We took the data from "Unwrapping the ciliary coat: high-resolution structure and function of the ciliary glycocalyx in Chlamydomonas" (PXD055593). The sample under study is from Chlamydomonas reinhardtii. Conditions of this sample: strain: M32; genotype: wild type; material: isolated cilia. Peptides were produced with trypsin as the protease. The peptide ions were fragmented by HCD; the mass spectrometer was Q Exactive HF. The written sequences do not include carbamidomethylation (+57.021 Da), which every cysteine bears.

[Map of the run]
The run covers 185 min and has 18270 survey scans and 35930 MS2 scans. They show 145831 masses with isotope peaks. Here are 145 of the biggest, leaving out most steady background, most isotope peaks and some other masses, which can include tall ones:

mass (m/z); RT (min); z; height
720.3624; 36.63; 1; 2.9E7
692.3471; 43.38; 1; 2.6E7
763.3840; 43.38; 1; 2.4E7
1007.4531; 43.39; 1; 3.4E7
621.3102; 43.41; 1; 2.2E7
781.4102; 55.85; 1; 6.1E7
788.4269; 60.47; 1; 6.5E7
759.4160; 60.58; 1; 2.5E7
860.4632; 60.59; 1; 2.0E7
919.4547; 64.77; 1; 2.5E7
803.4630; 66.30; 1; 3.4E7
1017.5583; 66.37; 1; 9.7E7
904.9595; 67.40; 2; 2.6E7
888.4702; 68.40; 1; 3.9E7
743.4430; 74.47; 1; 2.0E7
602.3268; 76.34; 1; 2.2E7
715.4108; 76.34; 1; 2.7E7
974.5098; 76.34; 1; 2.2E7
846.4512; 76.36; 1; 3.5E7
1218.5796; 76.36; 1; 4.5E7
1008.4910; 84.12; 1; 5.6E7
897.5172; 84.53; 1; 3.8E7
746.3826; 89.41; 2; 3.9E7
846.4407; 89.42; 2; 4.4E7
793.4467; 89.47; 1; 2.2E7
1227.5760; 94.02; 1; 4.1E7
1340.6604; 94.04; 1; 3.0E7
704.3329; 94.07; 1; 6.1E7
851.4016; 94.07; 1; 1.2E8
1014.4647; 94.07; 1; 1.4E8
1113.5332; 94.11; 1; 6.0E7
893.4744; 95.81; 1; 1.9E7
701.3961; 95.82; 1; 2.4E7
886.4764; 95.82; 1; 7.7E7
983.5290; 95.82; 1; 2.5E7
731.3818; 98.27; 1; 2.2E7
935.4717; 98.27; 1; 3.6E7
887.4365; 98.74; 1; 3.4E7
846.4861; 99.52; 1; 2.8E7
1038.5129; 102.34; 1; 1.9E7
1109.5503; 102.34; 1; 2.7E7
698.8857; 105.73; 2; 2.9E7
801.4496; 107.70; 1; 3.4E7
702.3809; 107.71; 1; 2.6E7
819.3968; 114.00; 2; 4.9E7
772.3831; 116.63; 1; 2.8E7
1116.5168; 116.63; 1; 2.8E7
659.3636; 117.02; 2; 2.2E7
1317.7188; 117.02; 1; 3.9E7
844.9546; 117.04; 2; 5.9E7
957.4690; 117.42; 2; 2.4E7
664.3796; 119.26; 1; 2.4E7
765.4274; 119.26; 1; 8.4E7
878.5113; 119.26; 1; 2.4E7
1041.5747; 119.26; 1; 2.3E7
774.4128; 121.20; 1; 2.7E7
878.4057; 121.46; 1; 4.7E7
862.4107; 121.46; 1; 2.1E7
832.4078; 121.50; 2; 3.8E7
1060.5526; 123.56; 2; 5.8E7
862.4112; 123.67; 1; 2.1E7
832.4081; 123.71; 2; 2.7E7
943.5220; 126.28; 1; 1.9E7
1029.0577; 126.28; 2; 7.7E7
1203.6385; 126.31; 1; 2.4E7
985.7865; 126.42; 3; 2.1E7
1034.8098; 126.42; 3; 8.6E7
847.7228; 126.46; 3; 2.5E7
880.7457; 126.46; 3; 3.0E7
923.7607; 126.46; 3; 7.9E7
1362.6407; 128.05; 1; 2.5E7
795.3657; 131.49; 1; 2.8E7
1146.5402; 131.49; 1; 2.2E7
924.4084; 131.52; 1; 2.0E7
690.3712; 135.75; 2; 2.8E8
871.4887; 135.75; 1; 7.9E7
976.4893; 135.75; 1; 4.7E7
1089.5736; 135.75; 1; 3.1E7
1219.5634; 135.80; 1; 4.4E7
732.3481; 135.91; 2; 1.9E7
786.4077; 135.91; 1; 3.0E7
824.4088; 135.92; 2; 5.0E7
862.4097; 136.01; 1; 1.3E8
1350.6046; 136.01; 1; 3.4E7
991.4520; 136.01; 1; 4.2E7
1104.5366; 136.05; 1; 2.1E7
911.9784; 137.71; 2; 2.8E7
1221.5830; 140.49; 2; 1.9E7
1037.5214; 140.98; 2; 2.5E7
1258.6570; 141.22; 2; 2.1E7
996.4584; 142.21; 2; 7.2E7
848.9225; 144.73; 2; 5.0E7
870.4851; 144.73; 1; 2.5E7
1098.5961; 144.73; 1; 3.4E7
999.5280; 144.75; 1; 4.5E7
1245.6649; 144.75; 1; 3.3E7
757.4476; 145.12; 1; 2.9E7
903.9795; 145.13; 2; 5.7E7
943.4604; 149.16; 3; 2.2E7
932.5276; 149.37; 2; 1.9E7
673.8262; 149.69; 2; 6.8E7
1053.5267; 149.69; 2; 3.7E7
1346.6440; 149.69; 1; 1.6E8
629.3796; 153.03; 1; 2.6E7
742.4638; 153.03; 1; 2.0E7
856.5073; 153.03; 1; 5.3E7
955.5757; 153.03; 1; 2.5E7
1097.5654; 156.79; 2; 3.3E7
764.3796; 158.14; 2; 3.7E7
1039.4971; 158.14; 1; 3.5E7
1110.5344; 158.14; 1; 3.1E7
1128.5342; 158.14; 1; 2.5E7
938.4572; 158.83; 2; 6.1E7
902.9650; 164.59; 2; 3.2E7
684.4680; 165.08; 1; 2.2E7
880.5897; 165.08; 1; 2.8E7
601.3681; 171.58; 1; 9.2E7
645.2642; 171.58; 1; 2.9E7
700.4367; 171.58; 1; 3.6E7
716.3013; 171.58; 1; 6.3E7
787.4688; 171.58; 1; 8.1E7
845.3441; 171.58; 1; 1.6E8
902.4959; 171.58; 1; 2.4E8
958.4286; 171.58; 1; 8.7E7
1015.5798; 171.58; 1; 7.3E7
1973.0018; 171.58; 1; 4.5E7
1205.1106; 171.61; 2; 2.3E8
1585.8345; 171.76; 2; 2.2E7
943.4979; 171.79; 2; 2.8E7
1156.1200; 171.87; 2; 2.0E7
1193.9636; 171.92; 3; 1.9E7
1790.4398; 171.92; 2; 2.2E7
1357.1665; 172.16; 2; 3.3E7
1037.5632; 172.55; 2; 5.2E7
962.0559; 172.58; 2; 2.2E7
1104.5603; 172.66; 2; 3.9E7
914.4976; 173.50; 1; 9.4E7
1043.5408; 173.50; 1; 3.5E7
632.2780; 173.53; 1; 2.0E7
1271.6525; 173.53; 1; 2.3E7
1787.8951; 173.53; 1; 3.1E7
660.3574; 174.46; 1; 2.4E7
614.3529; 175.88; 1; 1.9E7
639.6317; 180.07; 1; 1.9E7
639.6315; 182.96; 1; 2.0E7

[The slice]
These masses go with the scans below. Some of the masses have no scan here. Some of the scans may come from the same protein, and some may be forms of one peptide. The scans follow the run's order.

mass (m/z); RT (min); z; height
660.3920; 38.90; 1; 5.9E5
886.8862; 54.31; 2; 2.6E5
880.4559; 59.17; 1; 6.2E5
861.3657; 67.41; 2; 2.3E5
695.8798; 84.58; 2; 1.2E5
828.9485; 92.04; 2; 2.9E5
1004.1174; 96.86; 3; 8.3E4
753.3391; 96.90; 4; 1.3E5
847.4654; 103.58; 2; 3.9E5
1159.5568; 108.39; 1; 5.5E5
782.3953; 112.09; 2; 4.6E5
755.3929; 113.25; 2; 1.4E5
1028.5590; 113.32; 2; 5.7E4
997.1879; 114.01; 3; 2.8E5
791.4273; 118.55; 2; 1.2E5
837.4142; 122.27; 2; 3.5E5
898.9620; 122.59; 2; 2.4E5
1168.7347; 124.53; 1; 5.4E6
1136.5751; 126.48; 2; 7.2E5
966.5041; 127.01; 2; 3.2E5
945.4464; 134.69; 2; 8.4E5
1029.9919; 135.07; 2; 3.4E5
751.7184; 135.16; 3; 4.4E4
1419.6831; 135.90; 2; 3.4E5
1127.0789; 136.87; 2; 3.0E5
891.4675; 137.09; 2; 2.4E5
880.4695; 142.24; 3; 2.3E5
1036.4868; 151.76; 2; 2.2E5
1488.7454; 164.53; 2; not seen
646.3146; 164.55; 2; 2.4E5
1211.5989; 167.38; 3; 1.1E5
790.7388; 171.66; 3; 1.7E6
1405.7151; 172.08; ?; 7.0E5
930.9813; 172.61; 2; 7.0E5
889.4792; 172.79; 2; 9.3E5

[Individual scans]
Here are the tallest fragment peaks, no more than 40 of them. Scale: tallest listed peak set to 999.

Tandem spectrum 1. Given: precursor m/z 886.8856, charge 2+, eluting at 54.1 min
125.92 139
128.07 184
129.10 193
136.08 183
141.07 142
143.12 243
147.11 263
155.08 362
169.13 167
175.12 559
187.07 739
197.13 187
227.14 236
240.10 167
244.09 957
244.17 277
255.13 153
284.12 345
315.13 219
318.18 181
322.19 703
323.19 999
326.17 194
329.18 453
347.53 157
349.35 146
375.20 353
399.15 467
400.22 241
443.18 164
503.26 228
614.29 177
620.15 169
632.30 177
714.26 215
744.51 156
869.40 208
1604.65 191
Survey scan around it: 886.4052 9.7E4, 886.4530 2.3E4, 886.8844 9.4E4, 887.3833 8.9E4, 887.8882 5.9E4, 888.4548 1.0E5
Fragment annotation: 244.09 [b3]; 187.07 [b2]; 399.15 [int PGED]; 375.20 [y4]; 284.12 [int PGE]; 147.11 [y1]; 503.26 [y6]; 315.13 [int EGAG]; 129.10 [y1-H2O]; 318.18 [y3]; 632.30 [y7]; 614.29 [y7-H2O]
First choice: GEGLAPGEDAEDEGAGGNK 90%
Source protein: Intraflagellar transport protein 122 homolog (IFT122, H9CTG6)

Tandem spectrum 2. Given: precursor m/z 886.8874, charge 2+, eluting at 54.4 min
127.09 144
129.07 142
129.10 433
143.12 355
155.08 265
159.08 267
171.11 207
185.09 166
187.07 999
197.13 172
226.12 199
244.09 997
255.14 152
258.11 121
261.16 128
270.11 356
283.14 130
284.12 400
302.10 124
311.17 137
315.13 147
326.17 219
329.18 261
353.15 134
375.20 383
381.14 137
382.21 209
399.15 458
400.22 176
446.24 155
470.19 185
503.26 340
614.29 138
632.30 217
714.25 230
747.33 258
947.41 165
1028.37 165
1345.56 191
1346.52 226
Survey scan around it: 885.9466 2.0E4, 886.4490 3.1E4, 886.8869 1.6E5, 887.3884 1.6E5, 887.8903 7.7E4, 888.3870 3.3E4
Same precursor as scan 1 and at about the same time. Recurring here: that scan's b2, b3, y4, y6 and y7.
Fragment annotation: 187.07 [b2]; 244.09 [b3]; 399.15 [int PGED]; 129.10 [y1-H2O]; 284.12 [int PGE]; 375.20 [y4]; 143.12 [int GL-CO]; 503.26 [y6]; 159.08 [a2]; 155.08 [int PG]; 747.33 [y8]; 632.30 [y7]; 171.11 [int GL]; 226.12 [int APG]; 1345.56 [y14]; 470.19 [int PGEDA]; 947.41 [y10]; 446.24 [y5]; 315.13 [int EGAG]; 127.09 [int PG-CO]; 129.07 [int GA]; 614.29 [y7-H2O]; 261.16 [y2]; 302.10 [int GED]; 258.11 [int EGA]
First choice: GEGLAPGEDAEDEGAGGNK 98%
Source protein: Intraflagellar transport protein 122 homolog (IFT122, H9CTG6)

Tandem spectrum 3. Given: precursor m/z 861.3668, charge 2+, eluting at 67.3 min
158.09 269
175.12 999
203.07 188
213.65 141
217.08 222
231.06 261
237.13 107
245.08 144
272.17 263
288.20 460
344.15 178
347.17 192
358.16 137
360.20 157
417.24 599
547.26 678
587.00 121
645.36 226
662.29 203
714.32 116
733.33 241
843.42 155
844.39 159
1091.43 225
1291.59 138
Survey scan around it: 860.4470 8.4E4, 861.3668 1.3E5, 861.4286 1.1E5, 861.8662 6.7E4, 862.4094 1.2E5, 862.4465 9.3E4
Fragment annotation: 175.12 [y1]; 547.26 [y7]; 158.09 [y1-NH3]; 231.06 [b2]; 733.33 [y9]; 1091.43 [y12]; 217.08 [int DE-CO]; 662.29 [y8]; 203.07 [a2]; 344.15 [b3]; 245.08 [int DE]; 358.16 [y9-H2O^2+]
First choice: DDLSSLNDEADGGGGGSR 90%
Source protein: Uncharacterized protein (CHLRE_16g674515v5, A8J3B6)

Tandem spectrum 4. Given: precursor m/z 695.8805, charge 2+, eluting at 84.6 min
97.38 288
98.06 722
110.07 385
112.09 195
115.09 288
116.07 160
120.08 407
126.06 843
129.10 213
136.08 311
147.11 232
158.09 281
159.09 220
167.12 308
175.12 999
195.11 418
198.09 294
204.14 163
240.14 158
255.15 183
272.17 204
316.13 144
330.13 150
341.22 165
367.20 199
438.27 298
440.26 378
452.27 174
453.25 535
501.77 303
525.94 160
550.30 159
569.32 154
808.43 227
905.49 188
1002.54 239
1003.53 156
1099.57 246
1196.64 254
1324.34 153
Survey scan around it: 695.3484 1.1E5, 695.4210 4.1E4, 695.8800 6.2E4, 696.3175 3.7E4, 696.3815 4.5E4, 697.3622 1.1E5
Fragment annotation: 175.12 [y1]; 453.25 [y9^2+]; 195.11 [b2]; 440.26 [y4]; 167.12 [a2]; 501.77 [y10^2+]; 158.09 [y1-NH3]; 1196.64 [y12]; 1099.57 [y11]; 1002.54 [y10]; 808.43 [y8]; 112.09 [imm(R-NH3)]; 905.49 [y9]; 550.30 [y11^2+]; 240.14 [int PAA]
First choice: PPPPPPPAAEPPAR 99%
Source protein: TRAF3-interacting protein 1 (CHLRE_11g467739v5, A8JBY2)

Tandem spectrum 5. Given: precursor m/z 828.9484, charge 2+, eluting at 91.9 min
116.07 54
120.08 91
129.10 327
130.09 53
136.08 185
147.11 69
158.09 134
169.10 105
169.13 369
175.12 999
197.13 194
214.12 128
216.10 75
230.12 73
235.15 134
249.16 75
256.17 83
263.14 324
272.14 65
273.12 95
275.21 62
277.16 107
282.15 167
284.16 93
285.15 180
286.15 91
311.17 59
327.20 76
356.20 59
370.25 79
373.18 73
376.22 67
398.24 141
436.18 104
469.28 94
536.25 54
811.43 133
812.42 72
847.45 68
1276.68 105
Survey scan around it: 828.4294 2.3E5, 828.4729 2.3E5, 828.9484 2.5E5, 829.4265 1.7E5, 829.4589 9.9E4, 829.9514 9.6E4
Fragment annotation: -
First choice: none found

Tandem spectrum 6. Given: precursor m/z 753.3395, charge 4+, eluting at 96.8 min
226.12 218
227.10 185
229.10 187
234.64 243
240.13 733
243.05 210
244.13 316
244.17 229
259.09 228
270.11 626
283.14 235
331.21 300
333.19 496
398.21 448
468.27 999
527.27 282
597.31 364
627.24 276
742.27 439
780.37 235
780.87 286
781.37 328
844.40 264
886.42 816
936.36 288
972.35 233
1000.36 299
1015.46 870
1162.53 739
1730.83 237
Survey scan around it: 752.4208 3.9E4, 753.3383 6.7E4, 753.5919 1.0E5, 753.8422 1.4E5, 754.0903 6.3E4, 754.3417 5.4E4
Fragment annotation: 468.27 [y4]; 1015.46 [y9]; 886.42 [y8]; 1162.53 [y10]; 270.11 [int PGD]; 398.21 [int KPGD]; 597.31 [y5]; 244.13 [int DK]; 331.21 [y3]; 936.36 [b9]; 627.24 [int PPMGED]; 844.40 [y15^2+]; 234.64 [y4^2+]; 780.37 [y14^2+]; 259.09 [int EE]; 229.10 [int PM]
First choice: PPPPMGEDDEEEKPGDKFEGTMEHGVR 90%
Source protein: Radial spoke protein 10 (RSP10, Q27YU4)

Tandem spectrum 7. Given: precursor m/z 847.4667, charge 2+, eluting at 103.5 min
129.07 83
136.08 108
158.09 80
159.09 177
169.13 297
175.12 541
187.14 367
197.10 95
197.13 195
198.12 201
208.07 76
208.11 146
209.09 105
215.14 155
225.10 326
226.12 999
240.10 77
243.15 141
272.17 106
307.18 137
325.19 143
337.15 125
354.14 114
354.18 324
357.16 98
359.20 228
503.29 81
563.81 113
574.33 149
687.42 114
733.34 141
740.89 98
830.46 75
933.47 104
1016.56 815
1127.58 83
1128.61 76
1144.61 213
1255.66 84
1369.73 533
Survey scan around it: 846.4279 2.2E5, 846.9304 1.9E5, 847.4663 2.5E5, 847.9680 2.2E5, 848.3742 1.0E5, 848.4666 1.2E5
Fragment annotation: 226.12 [int PQ]; 1016.56 [y10]; 175.12 [y1]; 1369.73 [y13]; 354.18 [int QPQ]; 169.13 [a2]; 1144.61 [y11]; 198.12 [int PQ-CO]; 197.13 [b2]; 574.33 [y6]; 325.19 [b3]; 307.18 [b3-H2O]; 687.42 [y7]; 563.81 [y11-H2O^2+]; 740.89 [y14-NH3^2+]; 1255.66 [y12-NH3]; 129.07 [int AG]; 1127.58 [y11-NH3]; 503.29 [y5]; 158.09 [y1-NH3]
First choice: VPQPQQPTMLAGTGIR 99%
Source protein: TRAF3-interacting protein 1 (CHLRE_11g467739v5, A8JBY2)

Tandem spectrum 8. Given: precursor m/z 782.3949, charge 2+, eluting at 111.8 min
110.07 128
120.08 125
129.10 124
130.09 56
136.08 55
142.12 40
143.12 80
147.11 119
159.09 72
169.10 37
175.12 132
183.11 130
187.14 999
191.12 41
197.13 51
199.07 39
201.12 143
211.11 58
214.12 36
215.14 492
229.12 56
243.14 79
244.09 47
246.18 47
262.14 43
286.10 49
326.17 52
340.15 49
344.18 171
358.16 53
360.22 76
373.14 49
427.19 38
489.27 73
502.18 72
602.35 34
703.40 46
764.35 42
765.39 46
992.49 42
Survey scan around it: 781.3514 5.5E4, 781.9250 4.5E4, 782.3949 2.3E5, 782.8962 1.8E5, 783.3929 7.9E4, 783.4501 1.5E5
Fragment annotation: 187.14 [a2]; 215.14 [b2]; 344.18 [b3]; 201.12 [int EV-CO]; 129.10 [y1-H2O]; 147.11 [y1]; 243.14 [int LE]; 360.22 [y3]; 489.27 [y4]; 211.11 [int EV-H2O]; 130.09 [y1-NH3]; 229.12 [int EV]; 358.16 [int EVE]; 326.17 [b3-H2O]; 197.13 [b2-H2O]; 246.18 [y2]; 244.09 [int EN]; 703.40 [y6]; 992.49 [y9]; 214.12 [int NV]; 602.35 [y5]
First choice: TLEVESSDTIENVK 99%
Source protein: Ubiquitin-ribosomal protein eL40z fusion protein (UBI1, P0CH11)

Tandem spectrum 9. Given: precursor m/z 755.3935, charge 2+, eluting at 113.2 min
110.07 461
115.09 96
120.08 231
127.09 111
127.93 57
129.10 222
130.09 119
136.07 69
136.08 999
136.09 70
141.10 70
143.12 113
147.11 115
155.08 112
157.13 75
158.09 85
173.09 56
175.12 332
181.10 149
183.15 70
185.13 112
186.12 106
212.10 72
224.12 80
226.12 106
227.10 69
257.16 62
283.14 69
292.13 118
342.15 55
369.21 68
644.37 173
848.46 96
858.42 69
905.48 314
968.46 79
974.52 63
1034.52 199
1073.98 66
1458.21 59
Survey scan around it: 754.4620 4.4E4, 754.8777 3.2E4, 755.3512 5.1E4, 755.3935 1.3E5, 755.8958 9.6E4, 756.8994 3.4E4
Fragment annotation: 136.08 [imm(Y)]; 175.12 [y1]; 905.48 [y9]; 120.08 [imm(F)]; 1034.52 [y10]; 644.37 [y6]; 292.13 [int YQ]; 185.13 [b2]; 155.08 [int AT-H2O]; 848.46 [y8]; 158.09 [y1-NH3]; 157.13 [a2]; 369.21 [int PSLA]; 173.09 [int AT]
First choice: LAYQEGGFPSLATR 90%
Source protein: Intraflagellar transport protein 122 homolog (IFT122, H9CTG6)

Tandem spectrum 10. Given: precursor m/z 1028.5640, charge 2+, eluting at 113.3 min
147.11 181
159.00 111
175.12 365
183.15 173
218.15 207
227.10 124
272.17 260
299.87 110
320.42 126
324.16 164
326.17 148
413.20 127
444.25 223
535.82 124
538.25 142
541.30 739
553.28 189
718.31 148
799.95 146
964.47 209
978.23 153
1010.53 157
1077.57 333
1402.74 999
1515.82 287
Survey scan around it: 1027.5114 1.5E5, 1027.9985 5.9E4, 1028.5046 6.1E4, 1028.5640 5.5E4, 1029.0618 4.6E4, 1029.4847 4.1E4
Fragment annotation: 1402.74 [b13]; 541.30 [y5]; 1077.57 [b10]; 1515.82 [b14]; 444.25 [y4]; 218.15 [y2]; 147.11 [y1]; 324.16 [int PPE]; 326.17 [int PLD]; 227.10 [int EP]
First choice: PPRPAVTQTEPLDLPPEAK 90%
Source protein: Uncharacterized protein (CHLRE_16g674515v5, A8J3B6)

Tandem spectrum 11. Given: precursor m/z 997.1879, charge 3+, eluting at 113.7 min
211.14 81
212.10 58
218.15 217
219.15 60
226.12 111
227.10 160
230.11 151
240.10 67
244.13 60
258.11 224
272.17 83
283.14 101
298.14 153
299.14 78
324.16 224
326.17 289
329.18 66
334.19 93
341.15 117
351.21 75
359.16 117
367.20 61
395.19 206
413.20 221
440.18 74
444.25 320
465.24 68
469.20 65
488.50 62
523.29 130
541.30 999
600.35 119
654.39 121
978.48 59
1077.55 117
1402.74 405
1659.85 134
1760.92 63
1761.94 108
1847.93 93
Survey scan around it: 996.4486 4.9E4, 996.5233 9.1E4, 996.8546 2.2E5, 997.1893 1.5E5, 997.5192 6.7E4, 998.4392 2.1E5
Fragment annotation: 541.30 [y5]; 444.25 [y4]; 326.17 [int PLD]; 258.11 [b3]; 324.16 [int PPE]; 218.15 [y2]; 395.19 [int PPEA]; 227.10 [int EP]; 298.14 [int PEA]; 230.11 [a3]; 523.29 [y5-H2O]; 654.39 [y6]; 359.16 [b4]; 341.15 [b4-H2O]; 226.12 [int AAT-H2O]; 211.14 [int PL]; 351.21 [int PPR]; 240.10 [b3-H2O]; 329.18 [y3-H2O]; 469.20 [b5-H2O]; 244.13 [int AAT]
First choice: DAATQSTGTVPPRPAVTQTEPLDLPPEAK at M+2 55%
Source protein: Uncharacterized protein (CHLRE_16g674515v5, A8J3B6), if the peptide is right

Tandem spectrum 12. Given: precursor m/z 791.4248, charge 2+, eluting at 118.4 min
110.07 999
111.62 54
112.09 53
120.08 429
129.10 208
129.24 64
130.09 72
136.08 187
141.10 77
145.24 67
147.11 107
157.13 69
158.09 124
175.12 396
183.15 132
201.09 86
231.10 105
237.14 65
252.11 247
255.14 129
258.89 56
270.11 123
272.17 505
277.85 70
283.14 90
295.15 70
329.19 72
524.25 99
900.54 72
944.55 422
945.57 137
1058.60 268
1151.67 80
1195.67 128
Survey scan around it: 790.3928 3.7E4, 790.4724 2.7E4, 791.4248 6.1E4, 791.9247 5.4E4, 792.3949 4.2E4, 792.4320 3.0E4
Fragment annotation: 110.07 [imm(H)]; 272.17 [y2]; 120.08 [imm(F)]; 944.55 [y8]; 175.12 [y1]; 1058.60 [y9]; 252.11 [int HN]; 255.14 [y2-NH3]; 1195.67 [y10]; 158.09 [y1-NH3]; 270.11 [b3-H2O]; 524.25 [b5]; 201.09 [b2]; 237.14 [int VH]; 112.09 [imm(R-NH3)]
First choice: EASVHNPLFTLTPR 90%
Source protein: Uncharacterized protein (CHLRE_16g679700v5, A0A2K3CV68)

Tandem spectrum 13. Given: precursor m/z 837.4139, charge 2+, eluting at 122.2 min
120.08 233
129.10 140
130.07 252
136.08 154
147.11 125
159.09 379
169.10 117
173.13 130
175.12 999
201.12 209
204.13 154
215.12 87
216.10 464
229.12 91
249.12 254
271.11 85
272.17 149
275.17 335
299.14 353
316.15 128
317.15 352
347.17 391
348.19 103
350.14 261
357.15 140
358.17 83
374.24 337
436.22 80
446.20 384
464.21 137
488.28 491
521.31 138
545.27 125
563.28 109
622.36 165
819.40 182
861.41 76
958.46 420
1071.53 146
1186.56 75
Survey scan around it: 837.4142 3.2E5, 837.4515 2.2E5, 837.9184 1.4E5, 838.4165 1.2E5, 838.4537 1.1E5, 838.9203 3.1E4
Fragment annotation: 175.12 [y1]; 958.46 [y9]; 347.17 [y3]; 159.09 [imm(W)]; 1071.53 [y10]; 357.15 [b3-H2O]; 316.15 [int SID]; 861.41 [y8]; 1186.56 [y11]
First choice: WTSIDIPASQLDGDR 90%
Source protein: Pherophorin domain-containing protein (CHLRE_02g094450v5, A0A2K3E1H8)

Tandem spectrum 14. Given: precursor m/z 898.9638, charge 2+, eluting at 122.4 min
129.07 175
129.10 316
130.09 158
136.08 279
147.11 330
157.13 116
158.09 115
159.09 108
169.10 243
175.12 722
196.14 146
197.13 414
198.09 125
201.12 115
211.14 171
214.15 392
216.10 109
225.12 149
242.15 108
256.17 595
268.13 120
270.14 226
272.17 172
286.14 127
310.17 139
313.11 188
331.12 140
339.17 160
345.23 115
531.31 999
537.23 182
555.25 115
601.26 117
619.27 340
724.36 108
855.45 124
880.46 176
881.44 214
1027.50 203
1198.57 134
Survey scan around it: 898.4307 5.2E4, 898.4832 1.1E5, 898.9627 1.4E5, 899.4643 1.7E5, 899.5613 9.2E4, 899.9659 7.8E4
Fragment annotation: 214.15 [a2]; 619.27 [int PATSFD]; 147.11 [y1]; 129.10 [y1-H2O]; 136.08 [imm(Y)]; 270.14 [int PAT]; 1027.50 [y9]; 313.11 [int DNT-H2O]; 339.17 [b3-H2O]; 130.09 [y1-NH3]; 225.12 [b2-NH3]; 331.12 [int DNT]; 310.17 [y2]; 555.25 [b5-NH3]; 242.15 [b2]
First choice: QIDNTVVPATSFDVYK 90%
Source protein: Pherophorin domain-containing protein (CHLRE_02g094450v5, A0A2K3E1H8)

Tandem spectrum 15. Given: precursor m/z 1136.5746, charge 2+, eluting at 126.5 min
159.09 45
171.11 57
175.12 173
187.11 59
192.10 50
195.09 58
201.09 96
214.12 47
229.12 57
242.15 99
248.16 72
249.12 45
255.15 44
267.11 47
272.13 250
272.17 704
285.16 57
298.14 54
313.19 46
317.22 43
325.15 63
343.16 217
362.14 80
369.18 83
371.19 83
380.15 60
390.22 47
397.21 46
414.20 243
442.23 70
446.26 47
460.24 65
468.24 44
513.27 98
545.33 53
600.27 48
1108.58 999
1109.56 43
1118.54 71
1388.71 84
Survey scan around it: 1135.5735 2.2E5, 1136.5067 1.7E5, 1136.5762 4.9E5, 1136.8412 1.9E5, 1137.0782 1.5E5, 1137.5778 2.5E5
Fragment annotation: 272.13 [b3]; 414.20 [b5]; 343.16 [b4]; 242.15 [int AAV]; 513.27 [b6]; 1388.71 [y15]; 371.19 [int EAAV]; 325.15 [b4-H2O]; 545.33 [y5]; 446.26 [y4]; 317.22 [y3]
First choice: AAEAAVIDAAGGEANGVTSAVEAVK at M+1 45%; AAEAAVIDAAGGEAN(deam)GVTSAVEAVK 45%
A deamidated peptide is hard to tell from a heavier isotope of the unmodified one.
Source protein: Uncharacterized protein (CHLRE_08g364000v5, A0A2K3DGQ3)

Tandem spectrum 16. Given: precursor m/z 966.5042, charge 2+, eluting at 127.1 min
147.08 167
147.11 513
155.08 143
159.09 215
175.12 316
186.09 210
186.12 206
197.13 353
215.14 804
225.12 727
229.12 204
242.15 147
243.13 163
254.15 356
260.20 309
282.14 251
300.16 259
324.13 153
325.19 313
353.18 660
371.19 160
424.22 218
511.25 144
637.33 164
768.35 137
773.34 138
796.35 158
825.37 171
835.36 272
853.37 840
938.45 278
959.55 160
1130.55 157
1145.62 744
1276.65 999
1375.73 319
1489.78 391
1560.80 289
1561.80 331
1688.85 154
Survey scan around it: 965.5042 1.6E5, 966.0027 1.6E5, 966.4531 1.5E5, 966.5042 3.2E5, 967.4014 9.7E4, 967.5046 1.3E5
Fragment annotation: 1276.65 [y11]; 215.14 [a2]; 1145.62 [y10]; 225.12 [b2-H2O]; 353.18 [b4-H2O]; 147.11 [y1]; 1489.78 [y13]; 1561.80 [y14 isotope]; 1375.73 [y12]; 260.20 [y2]; 1560.80 [y14]; 300.16 [b3]; 282.14 [b3-H2O]; 424.22 [b5-H2O]; 186.09 [int AN]; 229.12 [int EV]; 637.33 [b7-H2O]; 243.13 [b2]; 959.55 [y8]; 371.19 [b4]; 242.15 [int LGA]
First choice: ELGAANVMGEVSRDELLK at M+1 99%
Source protein: Uncharacterized protein (CHLRE_16g674515v5, A8J3B6)

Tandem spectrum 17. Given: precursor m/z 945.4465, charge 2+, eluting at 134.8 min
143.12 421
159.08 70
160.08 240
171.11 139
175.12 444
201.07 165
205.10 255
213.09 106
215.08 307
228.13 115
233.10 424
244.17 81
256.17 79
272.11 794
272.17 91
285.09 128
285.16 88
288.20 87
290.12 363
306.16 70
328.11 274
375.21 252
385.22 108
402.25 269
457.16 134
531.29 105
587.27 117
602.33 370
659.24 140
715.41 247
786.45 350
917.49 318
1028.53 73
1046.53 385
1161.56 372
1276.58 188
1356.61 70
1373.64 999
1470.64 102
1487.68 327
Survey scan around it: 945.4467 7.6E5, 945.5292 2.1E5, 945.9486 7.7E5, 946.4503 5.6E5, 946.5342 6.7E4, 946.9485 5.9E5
Fragment annotation: 1373.64 [y12]; 272.11 [b3-H2O]; 175.12 [y1]; 233.10 [b2]; 143.12 [int GI-CO]; 1046.53 [y9]; 1161.56 [y10]; 602.33 [y5]; 290.12 [b3]; 786.45 [y7]; 1487.68 [y13]; 917.49 [y8]; 215.08 [b2-H2O]; 328.11 [int PDD]; 402.25 [y3]; 205.10 [a2]; 715.41 [y6]; 1276.58 [y11]; 659.24 [int PDDEMA]; 171.11 [int GI]; 457.16 [int PDDE]; 228.13 [int IN]; 385.22 [y3-NH3]; 213.09 [int PD]; 531.29 [y4]; 1470.64 [b14-H2O]; 285.16 [int GIN]; 288.20 [y2]; 256.17 [int AIA]; 1028.53 [y9-H2O]; 1356.61 [y12-NH3]; 159.08 [int TG]
First choice: MTGINPDDEMAIAENLR 99%
Source protein: Flagellar associated protein (CHLRE_01g045350v5, A0A2K3E7N9)

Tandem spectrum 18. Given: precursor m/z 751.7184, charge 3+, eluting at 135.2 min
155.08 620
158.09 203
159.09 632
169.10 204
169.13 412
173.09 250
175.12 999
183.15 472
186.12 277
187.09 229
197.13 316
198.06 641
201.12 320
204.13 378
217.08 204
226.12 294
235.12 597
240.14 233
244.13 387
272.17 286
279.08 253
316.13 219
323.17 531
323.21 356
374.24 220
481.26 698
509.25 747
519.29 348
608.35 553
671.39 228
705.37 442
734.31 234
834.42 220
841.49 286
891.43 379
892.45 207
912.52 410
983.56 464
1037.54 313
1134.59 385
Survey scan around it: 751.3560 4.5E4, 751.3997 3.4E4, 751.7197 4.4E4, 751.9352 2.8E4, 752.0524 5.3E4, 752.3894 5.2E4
Fragment annotation: 159.09 [imm(W)]; 608.35 [y6]; 323.17 [b3]; 705.37 [b6]; 891.43 [b8]; 204.13 [y2]; 519.29 [b5]; 1037.54 [y10]; 186.12 [y2-H2O]; 374.24 [y4]; 834.42 [b7]
First choice: PPQPVWEGPLDEDGKPHGLGK 90%
Source protein: Radial spoke protein 10 (RSP10, Q27YU4)

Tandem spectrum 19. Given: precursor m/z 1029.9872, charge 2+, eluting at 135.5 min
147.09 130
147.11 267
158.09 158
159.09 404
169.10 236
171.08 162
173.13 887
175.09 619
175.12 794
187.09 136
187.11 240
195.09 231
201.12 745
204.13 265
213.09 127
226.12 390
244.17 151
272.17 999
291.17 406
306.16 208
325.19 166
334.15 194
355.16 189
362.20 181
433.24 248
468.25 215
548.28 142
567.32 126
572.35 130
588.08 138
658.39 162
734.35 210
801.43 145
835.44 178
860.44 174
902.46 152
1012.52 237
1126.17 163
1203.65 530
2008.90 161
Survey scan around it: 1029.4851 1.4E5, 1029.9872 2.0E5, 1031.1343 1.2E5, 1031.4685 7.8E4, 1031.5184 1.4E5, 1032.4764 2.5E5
Fragment annotation: 173.13 [a2]; 201.12 [b2]; 291.17 [y3]; 159.09 [imm(W)]; 147.11 [y1]; 204.13 [y2]; 433.24 [y5]; 187.11 [y2-NH3]; 734.35 [y7]; 362.20 [y4]
First choice: SLVSGSDDSTLYVWDAASGK at M+1 90%
Source protein: Uncharacterized protein (CHLRE_08g364000v5, A0A2K3DGQ3)

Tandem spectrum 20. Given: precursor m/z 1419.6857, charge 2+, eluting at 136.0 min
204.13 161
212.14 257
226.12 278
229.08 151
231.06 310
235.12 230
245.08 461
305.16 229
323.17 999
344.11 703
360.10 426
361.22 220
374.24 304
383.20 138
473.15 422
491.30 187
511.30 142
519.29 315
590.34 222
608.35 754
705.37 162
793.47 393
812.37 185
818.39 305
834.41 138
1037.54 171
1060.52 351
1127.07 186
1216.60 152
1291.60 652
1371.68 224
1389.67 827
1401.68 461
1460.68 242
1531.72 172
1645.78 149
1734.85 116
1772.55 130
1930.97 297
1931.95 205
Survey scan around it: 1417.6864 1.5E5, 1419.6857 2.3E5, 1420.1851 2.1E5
Against scan 18, the neutral mass is about 585.22 Da heavier. The peaks in common include scan 18's y2, y4, y6 and y10.
Fragment annotation: 323.17 [int PPQ]; 608.35 [y6]; 344.11 [b3]; 360.10 [int DDE]; 473.15 [b4]; 793.47 [y8]; 519.29 [int PPQPV]; 374.24 [y4]; 1930.97 [y18]; 1127.07 [y21^2+]; 1037.54 [y10]; 204.13 [y2]; 229.08 [b2]; 511.30 [y5]; 1734.85 [y16]
First choice: (ac)-ADDELPPQPVWEGPLDEDGKPHGLGK 90%
Source protein: Radial spoke protein 10 (RSP10, Q27YU4)

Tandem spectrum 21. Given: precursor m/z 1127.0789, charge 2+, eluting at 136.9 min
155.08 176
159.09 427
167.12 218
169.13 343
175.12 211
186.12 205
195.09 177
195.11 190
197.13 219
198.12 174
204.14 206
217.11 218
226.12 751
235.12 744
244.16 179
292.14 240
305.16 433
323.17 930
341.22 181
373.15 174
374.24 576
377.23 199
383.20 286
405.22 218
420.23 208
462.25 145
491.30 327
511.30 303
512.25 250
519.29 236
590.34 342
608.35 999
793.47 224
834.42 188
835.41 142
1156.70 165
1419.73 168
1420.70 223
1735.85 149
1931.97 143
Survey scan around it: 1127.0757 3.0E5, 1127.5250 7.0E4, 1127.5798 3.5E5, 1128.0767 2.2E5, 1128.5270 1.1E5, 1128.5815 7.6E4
The same neutral mass as scan 18, at another charge, but 2 min later. Shared peaks include that scan's b3, b5, b7, y2, y4 and y6.
Fragment annotation: 608.35 [y6]; 323.17 [b3]; 226.12 [int PQ]; 235.12 [int PH]; 374.24 [y4]; 305.16 [b3-H2O]; 159.09 [imm(W)]; 169.13 [int PV-CO]; 491.30 [a5]; 511.30 [y5]; 292.14 [int PHG]; 519.29 [b5]; 793.47 [y8]; 197.13 [int PV]; 167.12 [a2]; 405.22 [int PHGL]; 420.23 [b4]; 204.14 [y2]; 186.12 [y2-H2O]; 195.11 [b2]; 834.42 [b7]; 195.09 [int HG]; 155.08 [int GP]; 373.15 [int WEG]; 198.12 [int PQ-CO]; 1419.73 [y14]; 462.25 [int PHGLG]
First choice: PPQPVWEGPLDEDGKPHGLGK 99%
Source protein: Radial spoke protein 10 (RSP10, Q27YU4)

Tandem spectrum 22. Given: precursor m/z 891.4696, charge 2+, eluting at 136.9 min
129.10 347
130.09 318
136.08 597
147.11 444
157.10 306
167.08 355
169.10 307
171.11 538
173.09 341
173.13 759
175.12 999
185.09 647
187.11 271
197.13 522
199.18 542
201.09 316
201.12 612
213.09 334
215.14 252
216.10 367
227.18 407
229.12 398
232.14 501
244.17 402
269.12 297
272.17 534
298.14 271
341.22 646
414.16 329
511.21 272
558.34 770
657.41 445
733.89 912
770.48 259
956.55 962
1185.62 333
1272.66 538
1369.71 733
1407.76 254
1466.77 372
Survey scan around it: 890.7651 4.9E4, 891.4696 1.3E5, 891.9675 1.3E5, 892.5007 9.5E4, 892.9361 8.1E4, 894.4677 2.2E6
Fragment annotation: 175.12 [y1]; 956.55 [y10]; 733.89 [y15^2+]; 558.34 [y6]; 173.13 [a2]; 1369.71 [y14]; 185.09 [int PS]; 201.12 [b2]; 171.11 [int VA]; 1272.66 [y13]; 232.14 [y2]; 657.41 [y7]; 229.12 [int LD]; 1466.77 [y15]; 167.08 [int PS-H2O]; 213.09 [int DP]; 1185.62 [y12]; 414.16 [int PSND]; 157.10 [int PS-CO]; 511.21 [int PPSND]; 298.14 [b3-H2O]; 770.48 [y8]
First choice: SLDPPSNDGELVAAALGR 90%
Source protein: Uncharacterized protein (CHLRE_08g364000v5, A0A2K3DGQ3)

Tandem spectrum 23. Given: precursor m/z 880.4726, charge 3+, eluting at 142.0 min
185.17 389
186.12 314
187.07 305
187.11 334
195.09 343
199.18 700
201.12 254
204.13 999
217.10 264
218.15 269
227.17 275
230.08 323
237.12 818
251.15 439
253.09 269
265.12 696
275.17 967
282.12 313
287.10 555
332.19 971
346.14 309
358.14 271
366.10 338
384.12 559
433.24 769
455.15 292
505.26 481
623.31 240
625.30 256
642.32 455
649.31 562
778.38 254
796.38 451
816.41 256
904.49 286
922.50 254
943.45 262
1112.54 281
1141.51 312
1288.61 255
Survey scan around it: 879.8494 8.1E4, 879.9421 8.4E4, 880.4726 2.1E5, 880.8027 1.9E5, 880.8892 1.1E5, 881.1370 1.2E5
Fragment annotation: 275.17 [y3]; 199.18 [a2]; 505.26 [y5]; 642.32 [y6]; 282.12 [int GHS]; 904.49 [b9-H2O]; 1112.54 [y10]; 227.17 [b2]; 358.14 [int DNQ]; 218.15 [y2]; 625.30 [y11^2+]; 922.50 [b9]; 201.12 [y2-NH3]; 623.31 [b6]
First choice: LLDGHSVISLLELHDNQIHTEGAK 90%
Source protein: Flagellar associated protein (CHLRE_01g045350v5, A0A2K3E7N9)

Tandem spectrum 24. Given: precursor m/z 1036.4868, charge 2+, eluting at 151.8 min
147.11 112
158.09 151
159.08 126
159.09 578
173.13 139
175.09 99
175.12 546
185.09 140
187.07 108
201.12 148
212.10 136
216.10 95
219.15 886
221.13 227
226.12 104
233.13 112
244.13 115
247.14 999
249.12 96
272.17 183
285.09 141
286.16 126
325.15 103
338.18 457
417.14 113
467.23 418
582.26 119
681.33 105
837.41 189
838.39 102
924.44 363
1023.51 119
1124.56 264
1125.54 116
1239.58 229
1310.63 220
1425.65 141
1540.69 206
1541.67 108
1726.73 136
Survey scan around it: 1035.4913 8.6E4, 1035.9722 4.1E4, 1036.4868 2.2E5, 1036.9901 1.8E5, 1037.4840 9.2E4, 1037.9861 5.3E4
Fragment annotation: 247.14 [b2]; 219.15 [a2]; 159.09 [imm(W)]; 175.12 [y1]; 338.18 [y2]; 467.23 [y3]; 924.44 [y8]; 1124.56 [y10]; 1239.58 [y11]; 1310.63 [y12]; 1540.69 [y14]; 837.41 [y7]; 158.09 [y1-NH3]; 201.12 [int TV]; 1425.65 [y13]; 173.13 [int TV-CO]; 286.16 [int VW]; 582.26 [y4]; 1023.51 [y9]; 244.13 [int VSG]; 417.14 [int WDD]; 187.07 [int DA]; 681.33 [y5]; 226.12 [int VSG-H2O]
First choice: VFVWDDADTVSGVVDEYR 99%
Source protein: EF-hand domain-containing protein (CHLRE_13g562800v5, A0A2K3CZ36)

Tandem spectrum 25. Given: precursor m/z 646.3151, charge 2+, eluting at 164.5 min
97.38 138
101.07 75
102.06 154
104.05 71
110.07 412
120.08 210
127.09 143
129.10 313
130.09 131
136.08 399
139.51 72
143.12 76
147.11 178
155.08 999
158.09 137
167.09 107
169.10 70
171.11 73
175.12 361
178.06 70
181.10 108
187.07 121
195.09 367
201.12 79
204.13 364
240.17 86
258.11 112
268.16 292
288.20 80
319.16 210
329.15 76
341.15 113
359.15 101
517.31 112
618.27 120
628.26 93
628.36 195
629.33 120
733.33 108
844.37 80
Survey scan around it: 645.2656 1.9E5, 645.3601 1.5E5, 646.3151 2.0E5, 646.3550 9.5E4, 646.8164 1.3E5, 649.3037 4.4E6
Fragment annotation: 155.08 [b2]; 136.08 [imm(Y)]; 204.13 [y2]; 129.10 [y1-H2O]; 268.16 [b3]; 319.16 [y3]; 147.11 [y1]; 102.06 [imm(E)]; 127.09 [a2]; 130.09 [y1-NH3]; 733.33 [y7]; 240.17 [a3]; 844.37 [y8-NH3]; 143.12 [int GL-CO]; 101.07 [imm(Q)]; 171.11 [int GL]
First choice: PGLYQGDELDGK 99%
Source protein: TRAF3-interacting protein 1 (CHLRE_11g467739v5, A8JBY2)

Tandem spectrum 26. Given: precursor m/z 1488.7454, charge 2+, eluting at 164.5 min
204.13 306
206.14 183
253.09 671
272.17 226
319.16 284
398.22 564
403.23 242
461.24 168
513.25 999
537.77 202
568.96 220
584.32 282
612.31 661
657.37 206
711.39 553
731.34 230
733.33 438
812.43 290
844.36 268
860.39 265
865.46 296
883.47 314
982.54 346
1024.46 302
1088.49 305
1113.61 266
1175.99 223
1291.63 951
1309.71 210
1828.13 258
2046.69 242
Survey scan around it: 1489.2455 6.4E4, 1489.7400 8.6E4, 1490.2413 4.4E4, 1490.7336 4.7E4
Compared with scan 25, this peptide measures about 1684.86 Da heavier. The peaks in common include scan 25's y2, y3 and y7.
Fragment annotation: 513.25 [b4]; 1291.63 [y12]; 253.09 [int HD]; 612.31 [b5]; 398.22 [b3]; 711.39 [b6]; 733.33 [y7]; 982.54 [b9]; 883.47 [b8]; 204.13 [y2]; 1024.46 [y9]; 865.46 [b8-H2O]; 812.43 [b7]; 319.16 [y3]; 584.32 [a5]; 844.36 [y8-NH3]; 1309.71 [b12]
First choice: FLHDVVTAVQQATGFAPGLYQGDELDGK 90%
Source protein: TRAF3-interacting protein 1 (CHLRE_11g467739v5, A8JBY2)

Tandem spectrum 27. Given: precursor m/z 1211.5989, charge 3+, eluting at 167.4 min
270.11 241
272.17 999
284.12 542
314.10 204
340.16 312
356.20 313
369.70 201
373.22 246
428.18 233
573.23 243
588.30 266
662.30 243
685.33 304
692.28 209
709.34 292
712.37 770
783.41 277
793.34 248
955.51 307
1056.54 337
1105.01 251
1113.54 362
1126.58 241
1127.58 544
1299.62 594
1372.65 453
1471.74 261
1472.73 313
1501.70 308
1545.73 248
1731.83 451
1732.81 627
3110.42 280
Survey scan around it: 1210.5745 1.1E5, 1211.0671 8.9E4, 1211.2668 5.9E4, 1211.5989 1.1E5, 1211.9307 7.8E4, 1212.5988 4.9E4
Fragment annotation: 712.37 [y7]; 1127.58 [y12]; 1372.65 [b14]; 1056.54 [y11]; 356.20 [y3-NH3]; 340.16 [int PGAN]; 1501.70 [b15]; 955.51 [y10]; 685.33 [b7]; 783.41 [y8]; 1471.74 [y16]; 373.22 [y3]; 1126.58 [b12]
First choice: SRPGTADALSGLMDESAWAATATATAATATAPGANPTR at M+2 90%
Source protein: EF-hand domain-containing protein (CHLRE_03g144607v5, A0A2K3DV58)

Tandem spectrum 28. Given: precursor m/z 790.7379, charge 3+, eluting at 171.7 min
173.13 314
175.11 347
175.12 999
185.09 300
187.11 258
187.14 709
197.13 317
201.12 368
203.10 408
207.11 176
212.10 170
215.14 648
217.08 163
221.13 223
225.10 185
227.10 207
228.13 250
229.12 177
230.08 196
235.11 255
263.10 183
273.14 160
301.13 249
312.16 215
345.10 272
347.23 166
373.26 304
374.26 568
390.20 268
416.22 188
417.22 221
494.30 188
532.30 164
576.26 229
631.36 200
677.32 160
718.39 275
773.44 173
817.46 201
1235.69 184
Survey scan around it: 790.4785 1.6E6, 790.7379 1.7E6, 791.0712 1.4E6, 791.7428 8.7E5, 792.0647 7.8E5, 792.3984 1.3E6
Fragment annotation: 203.10 [b2]; 175.11 [a2]; 185.09 [b2-H2O]; 718.39 [y6]; 345.10 [int DND]; 817.46 [y7]; 631.36 [y5]; 494.30 [y4]; 1235.69 [y11]; 347.23 [y3]
First choice: TTFDNDLTVQYAALVSHFTVK 90%
Source protein: Dynein light chain roadblock (LC7, Q9SWQ6)

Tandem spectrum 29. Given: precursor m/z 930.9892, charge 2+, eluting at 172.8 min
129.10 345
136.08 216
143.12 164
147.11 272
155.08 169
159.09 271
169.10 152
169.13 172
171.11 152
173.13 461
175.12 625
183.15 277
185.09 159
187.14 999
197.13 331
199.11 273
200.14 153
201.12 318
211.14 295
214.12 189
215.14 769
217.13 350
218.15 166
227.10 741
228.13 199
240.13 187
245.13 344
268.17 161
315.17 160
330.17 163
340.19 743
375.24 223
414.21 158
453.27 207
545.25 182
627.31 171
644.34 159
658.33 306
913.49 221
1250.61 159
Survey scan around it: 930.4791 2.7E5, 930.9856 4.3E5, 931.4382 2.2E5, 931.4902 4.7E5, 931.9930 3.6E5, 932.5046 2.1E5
Fragment annotation: 340.19 [b3]; 129.10 [y1-H2O]; 201.12 [y2-NH3]; 211.14 [b2]; 183.15 [a2]; 147.11 [y1]; 453.27 [b4]; 218.15 [y2]; 200.14 [y2-H2O]
First choice: IPELLETIQADMFAAAK 90%
Source protein: proline--tRNA ligase (CHLRE_10g429100v5, A0A2K3D9Q8)

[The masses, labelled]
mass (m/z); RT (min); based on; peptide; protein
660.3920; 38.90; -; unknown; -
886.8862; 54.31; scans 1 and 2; GEGLAPGEDAEDEGAGGNK; IFT122
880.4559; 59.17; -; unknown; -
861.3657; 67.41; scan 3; DDLSSLNDEADGGGGGSR; Uncharacterized protein (A8J3B6)
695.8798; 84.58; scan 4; PPPPPPPAAEPPAR; TRAF3-interacting protein 1 (A8JBY2)
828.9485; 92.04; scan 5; unknown; -
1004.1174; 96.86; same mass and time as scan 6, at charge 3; PPPPMGEDDEEEKPGDKFEGTMEHGVR; RSP10
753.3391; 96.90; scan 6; PPPPMGEDDEEEKPGDKFEGTMEHGVR; RSP10
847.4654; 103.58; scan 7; VPQPQQPTMLAGTGIR; TRAF3-interacting protein 1 (A8JBY2)
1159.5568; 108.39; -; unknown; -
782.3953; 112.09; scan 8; TLEVESSDTIENVK; UBI1
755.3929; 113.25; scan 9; LAYQEGGFPSLATR; IFT122
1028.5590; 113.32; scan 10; PPRPAVTQTEPLDLPPEAK; Uncharacterized protein (A8J3B6)
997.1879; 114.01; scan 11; DAATQSTGTVPPRPAVTQTEPLDLPPEAK at M+2 (uncertain); Uncharacterized protein (A8J3B6), if the peptide is right
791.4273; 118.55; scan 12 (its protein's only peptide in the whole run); EASVHNPLFTLTPR; Uncharacterized protein (A0A2K3CV68) (rests on one peptide)
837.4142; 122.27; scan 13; WTSIDIPASQLDGDR; Pherophorin domain-containing protein (A0A2K3E1H8)
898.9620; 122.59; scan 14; QIDNTVVPATSFDVYK; Pherophorin domain-containing protein (A0A2K3E1H8)
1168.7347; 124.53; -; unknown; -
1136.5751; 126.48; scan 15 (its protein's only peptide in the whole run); AAEAAVIDAAGGEANGVTSAVEAVK at M+1 (uncertain); Uncharacterized protein (A0A2K3DGQ3) (rests on one peptide)
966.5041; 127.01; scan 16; ELGAANVMGEVSRDELLK at M+1; Uncharacterized protein (A8J3B6)
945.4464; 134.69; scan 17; MTGINPDDEMAIAENLR; Flagellar associated protein (A0A2K3E7N9)
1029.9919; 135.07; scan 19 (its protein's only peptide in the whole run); SLVSGSDDSTLYVWDAASGK at M+1; Uncharacterized protein (A0A2K3DGQ3) (rests on one peptide)
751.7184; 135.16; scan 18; PPQPVWEGPLDEDGKPHGLGK; RSP10
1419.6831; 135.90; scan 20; (ac)-ADDELPPQPVWEGPLDEDGKPHGLGK; RSP10
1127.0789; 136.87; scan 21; PPQPVWEGPLDEDGKPHGLGK; RSP10
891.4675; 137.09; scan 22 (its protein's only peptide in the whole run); SLDPPSNDGELVAAALGR; Uncharacterized protein (A0A2K3DGQ3) (rests on one peptide)
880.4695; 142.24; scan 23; LLDGHSVISLLELHDNQIHTEGAK; Flagellar associated protein (A0A2K3E7N9)
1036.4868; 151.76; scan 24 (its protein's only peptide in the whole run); VFVWDDADTVSGVVDEYR; EF-hand domain-containing protein (A0A2K3CZ36) (rests on one peptide)
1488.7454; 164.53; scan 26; FLHDVVTAVQQATGFAPGLYQGDELDGK; TRAF3-interacting protein 1 (A8JBY2)
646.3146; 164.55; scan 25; PGLYQGDELDGK; TRAF3-interacting protein 1 (A8JBY2)
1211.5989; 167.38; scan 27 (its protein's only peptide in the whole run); SRPGTADALSGLMDESAWAATATATAATATAPGANPTR at M+2; EF-hand domain-containing protein (A0A2K3DV58) (rests on one peptide)
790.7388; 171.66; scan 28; TTFDNDLTVQYAALVSHFTVK; LC7
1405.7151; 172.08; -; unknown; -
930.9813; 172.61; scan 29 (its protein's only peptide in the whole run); IPELLETIQADMFAAAK; proline--tRNA ligase (A0A2K3D9Q8) (rests on one peptide)
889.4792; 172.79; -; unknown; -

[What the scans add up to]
- Scans 1, 2 and 9: 2 peptides of Intraflagellar transport protein 122 homolog (IFT122, H9CTG6). These scans cover residues 829-842 and 1190-1208 of its 1239 residues.
- Scans 3, 10 and 16: 3 peptides of Uncharacterized protein (CHLRE_16g674515v5, A8J3B6). These scans cover residues 167-184, 369-387 and 427-444 of its 1024 residues. Scan 11 may belong here too.
- Scans 4, 7, 25 and 26: 4 peptides of TRAF3-interacting protein 1 (CHLRE_11g467739v5, A8JBY2). These scans cover residues 36-63, 227-240 and 273-288 of its 510 residues.
- Scans 6, 18, 20 and 21: 3 peptides of Radial spoke protein 10 (RSP10, Q27YU4). These scans cover residues 2-27 and 31-57 of its 216 residues.
- Scans 13 and 14: 2 peptides of Pherophorin domain-containing protein (CHLRE_02g094450v5, A0A2K3E1H8). These scans cover residues 169-183 and 730-745 of its 819 residues.
- Scans 15, 19 and 22: 3 peptides of Uncharacterized protein (CHLRE_08g364000v5, A0A2K3DGQ3). These scans cover residues 27-44, 439-463 and 1568-1587 of its 2032 residues.
- Scans 17 and 23: 2 peptides of Flagellar associated protein (CHLRE_01g045350v5, A0A2K3E7N9). These scans cover residues 234-257 and 360-376 of its 390 residues.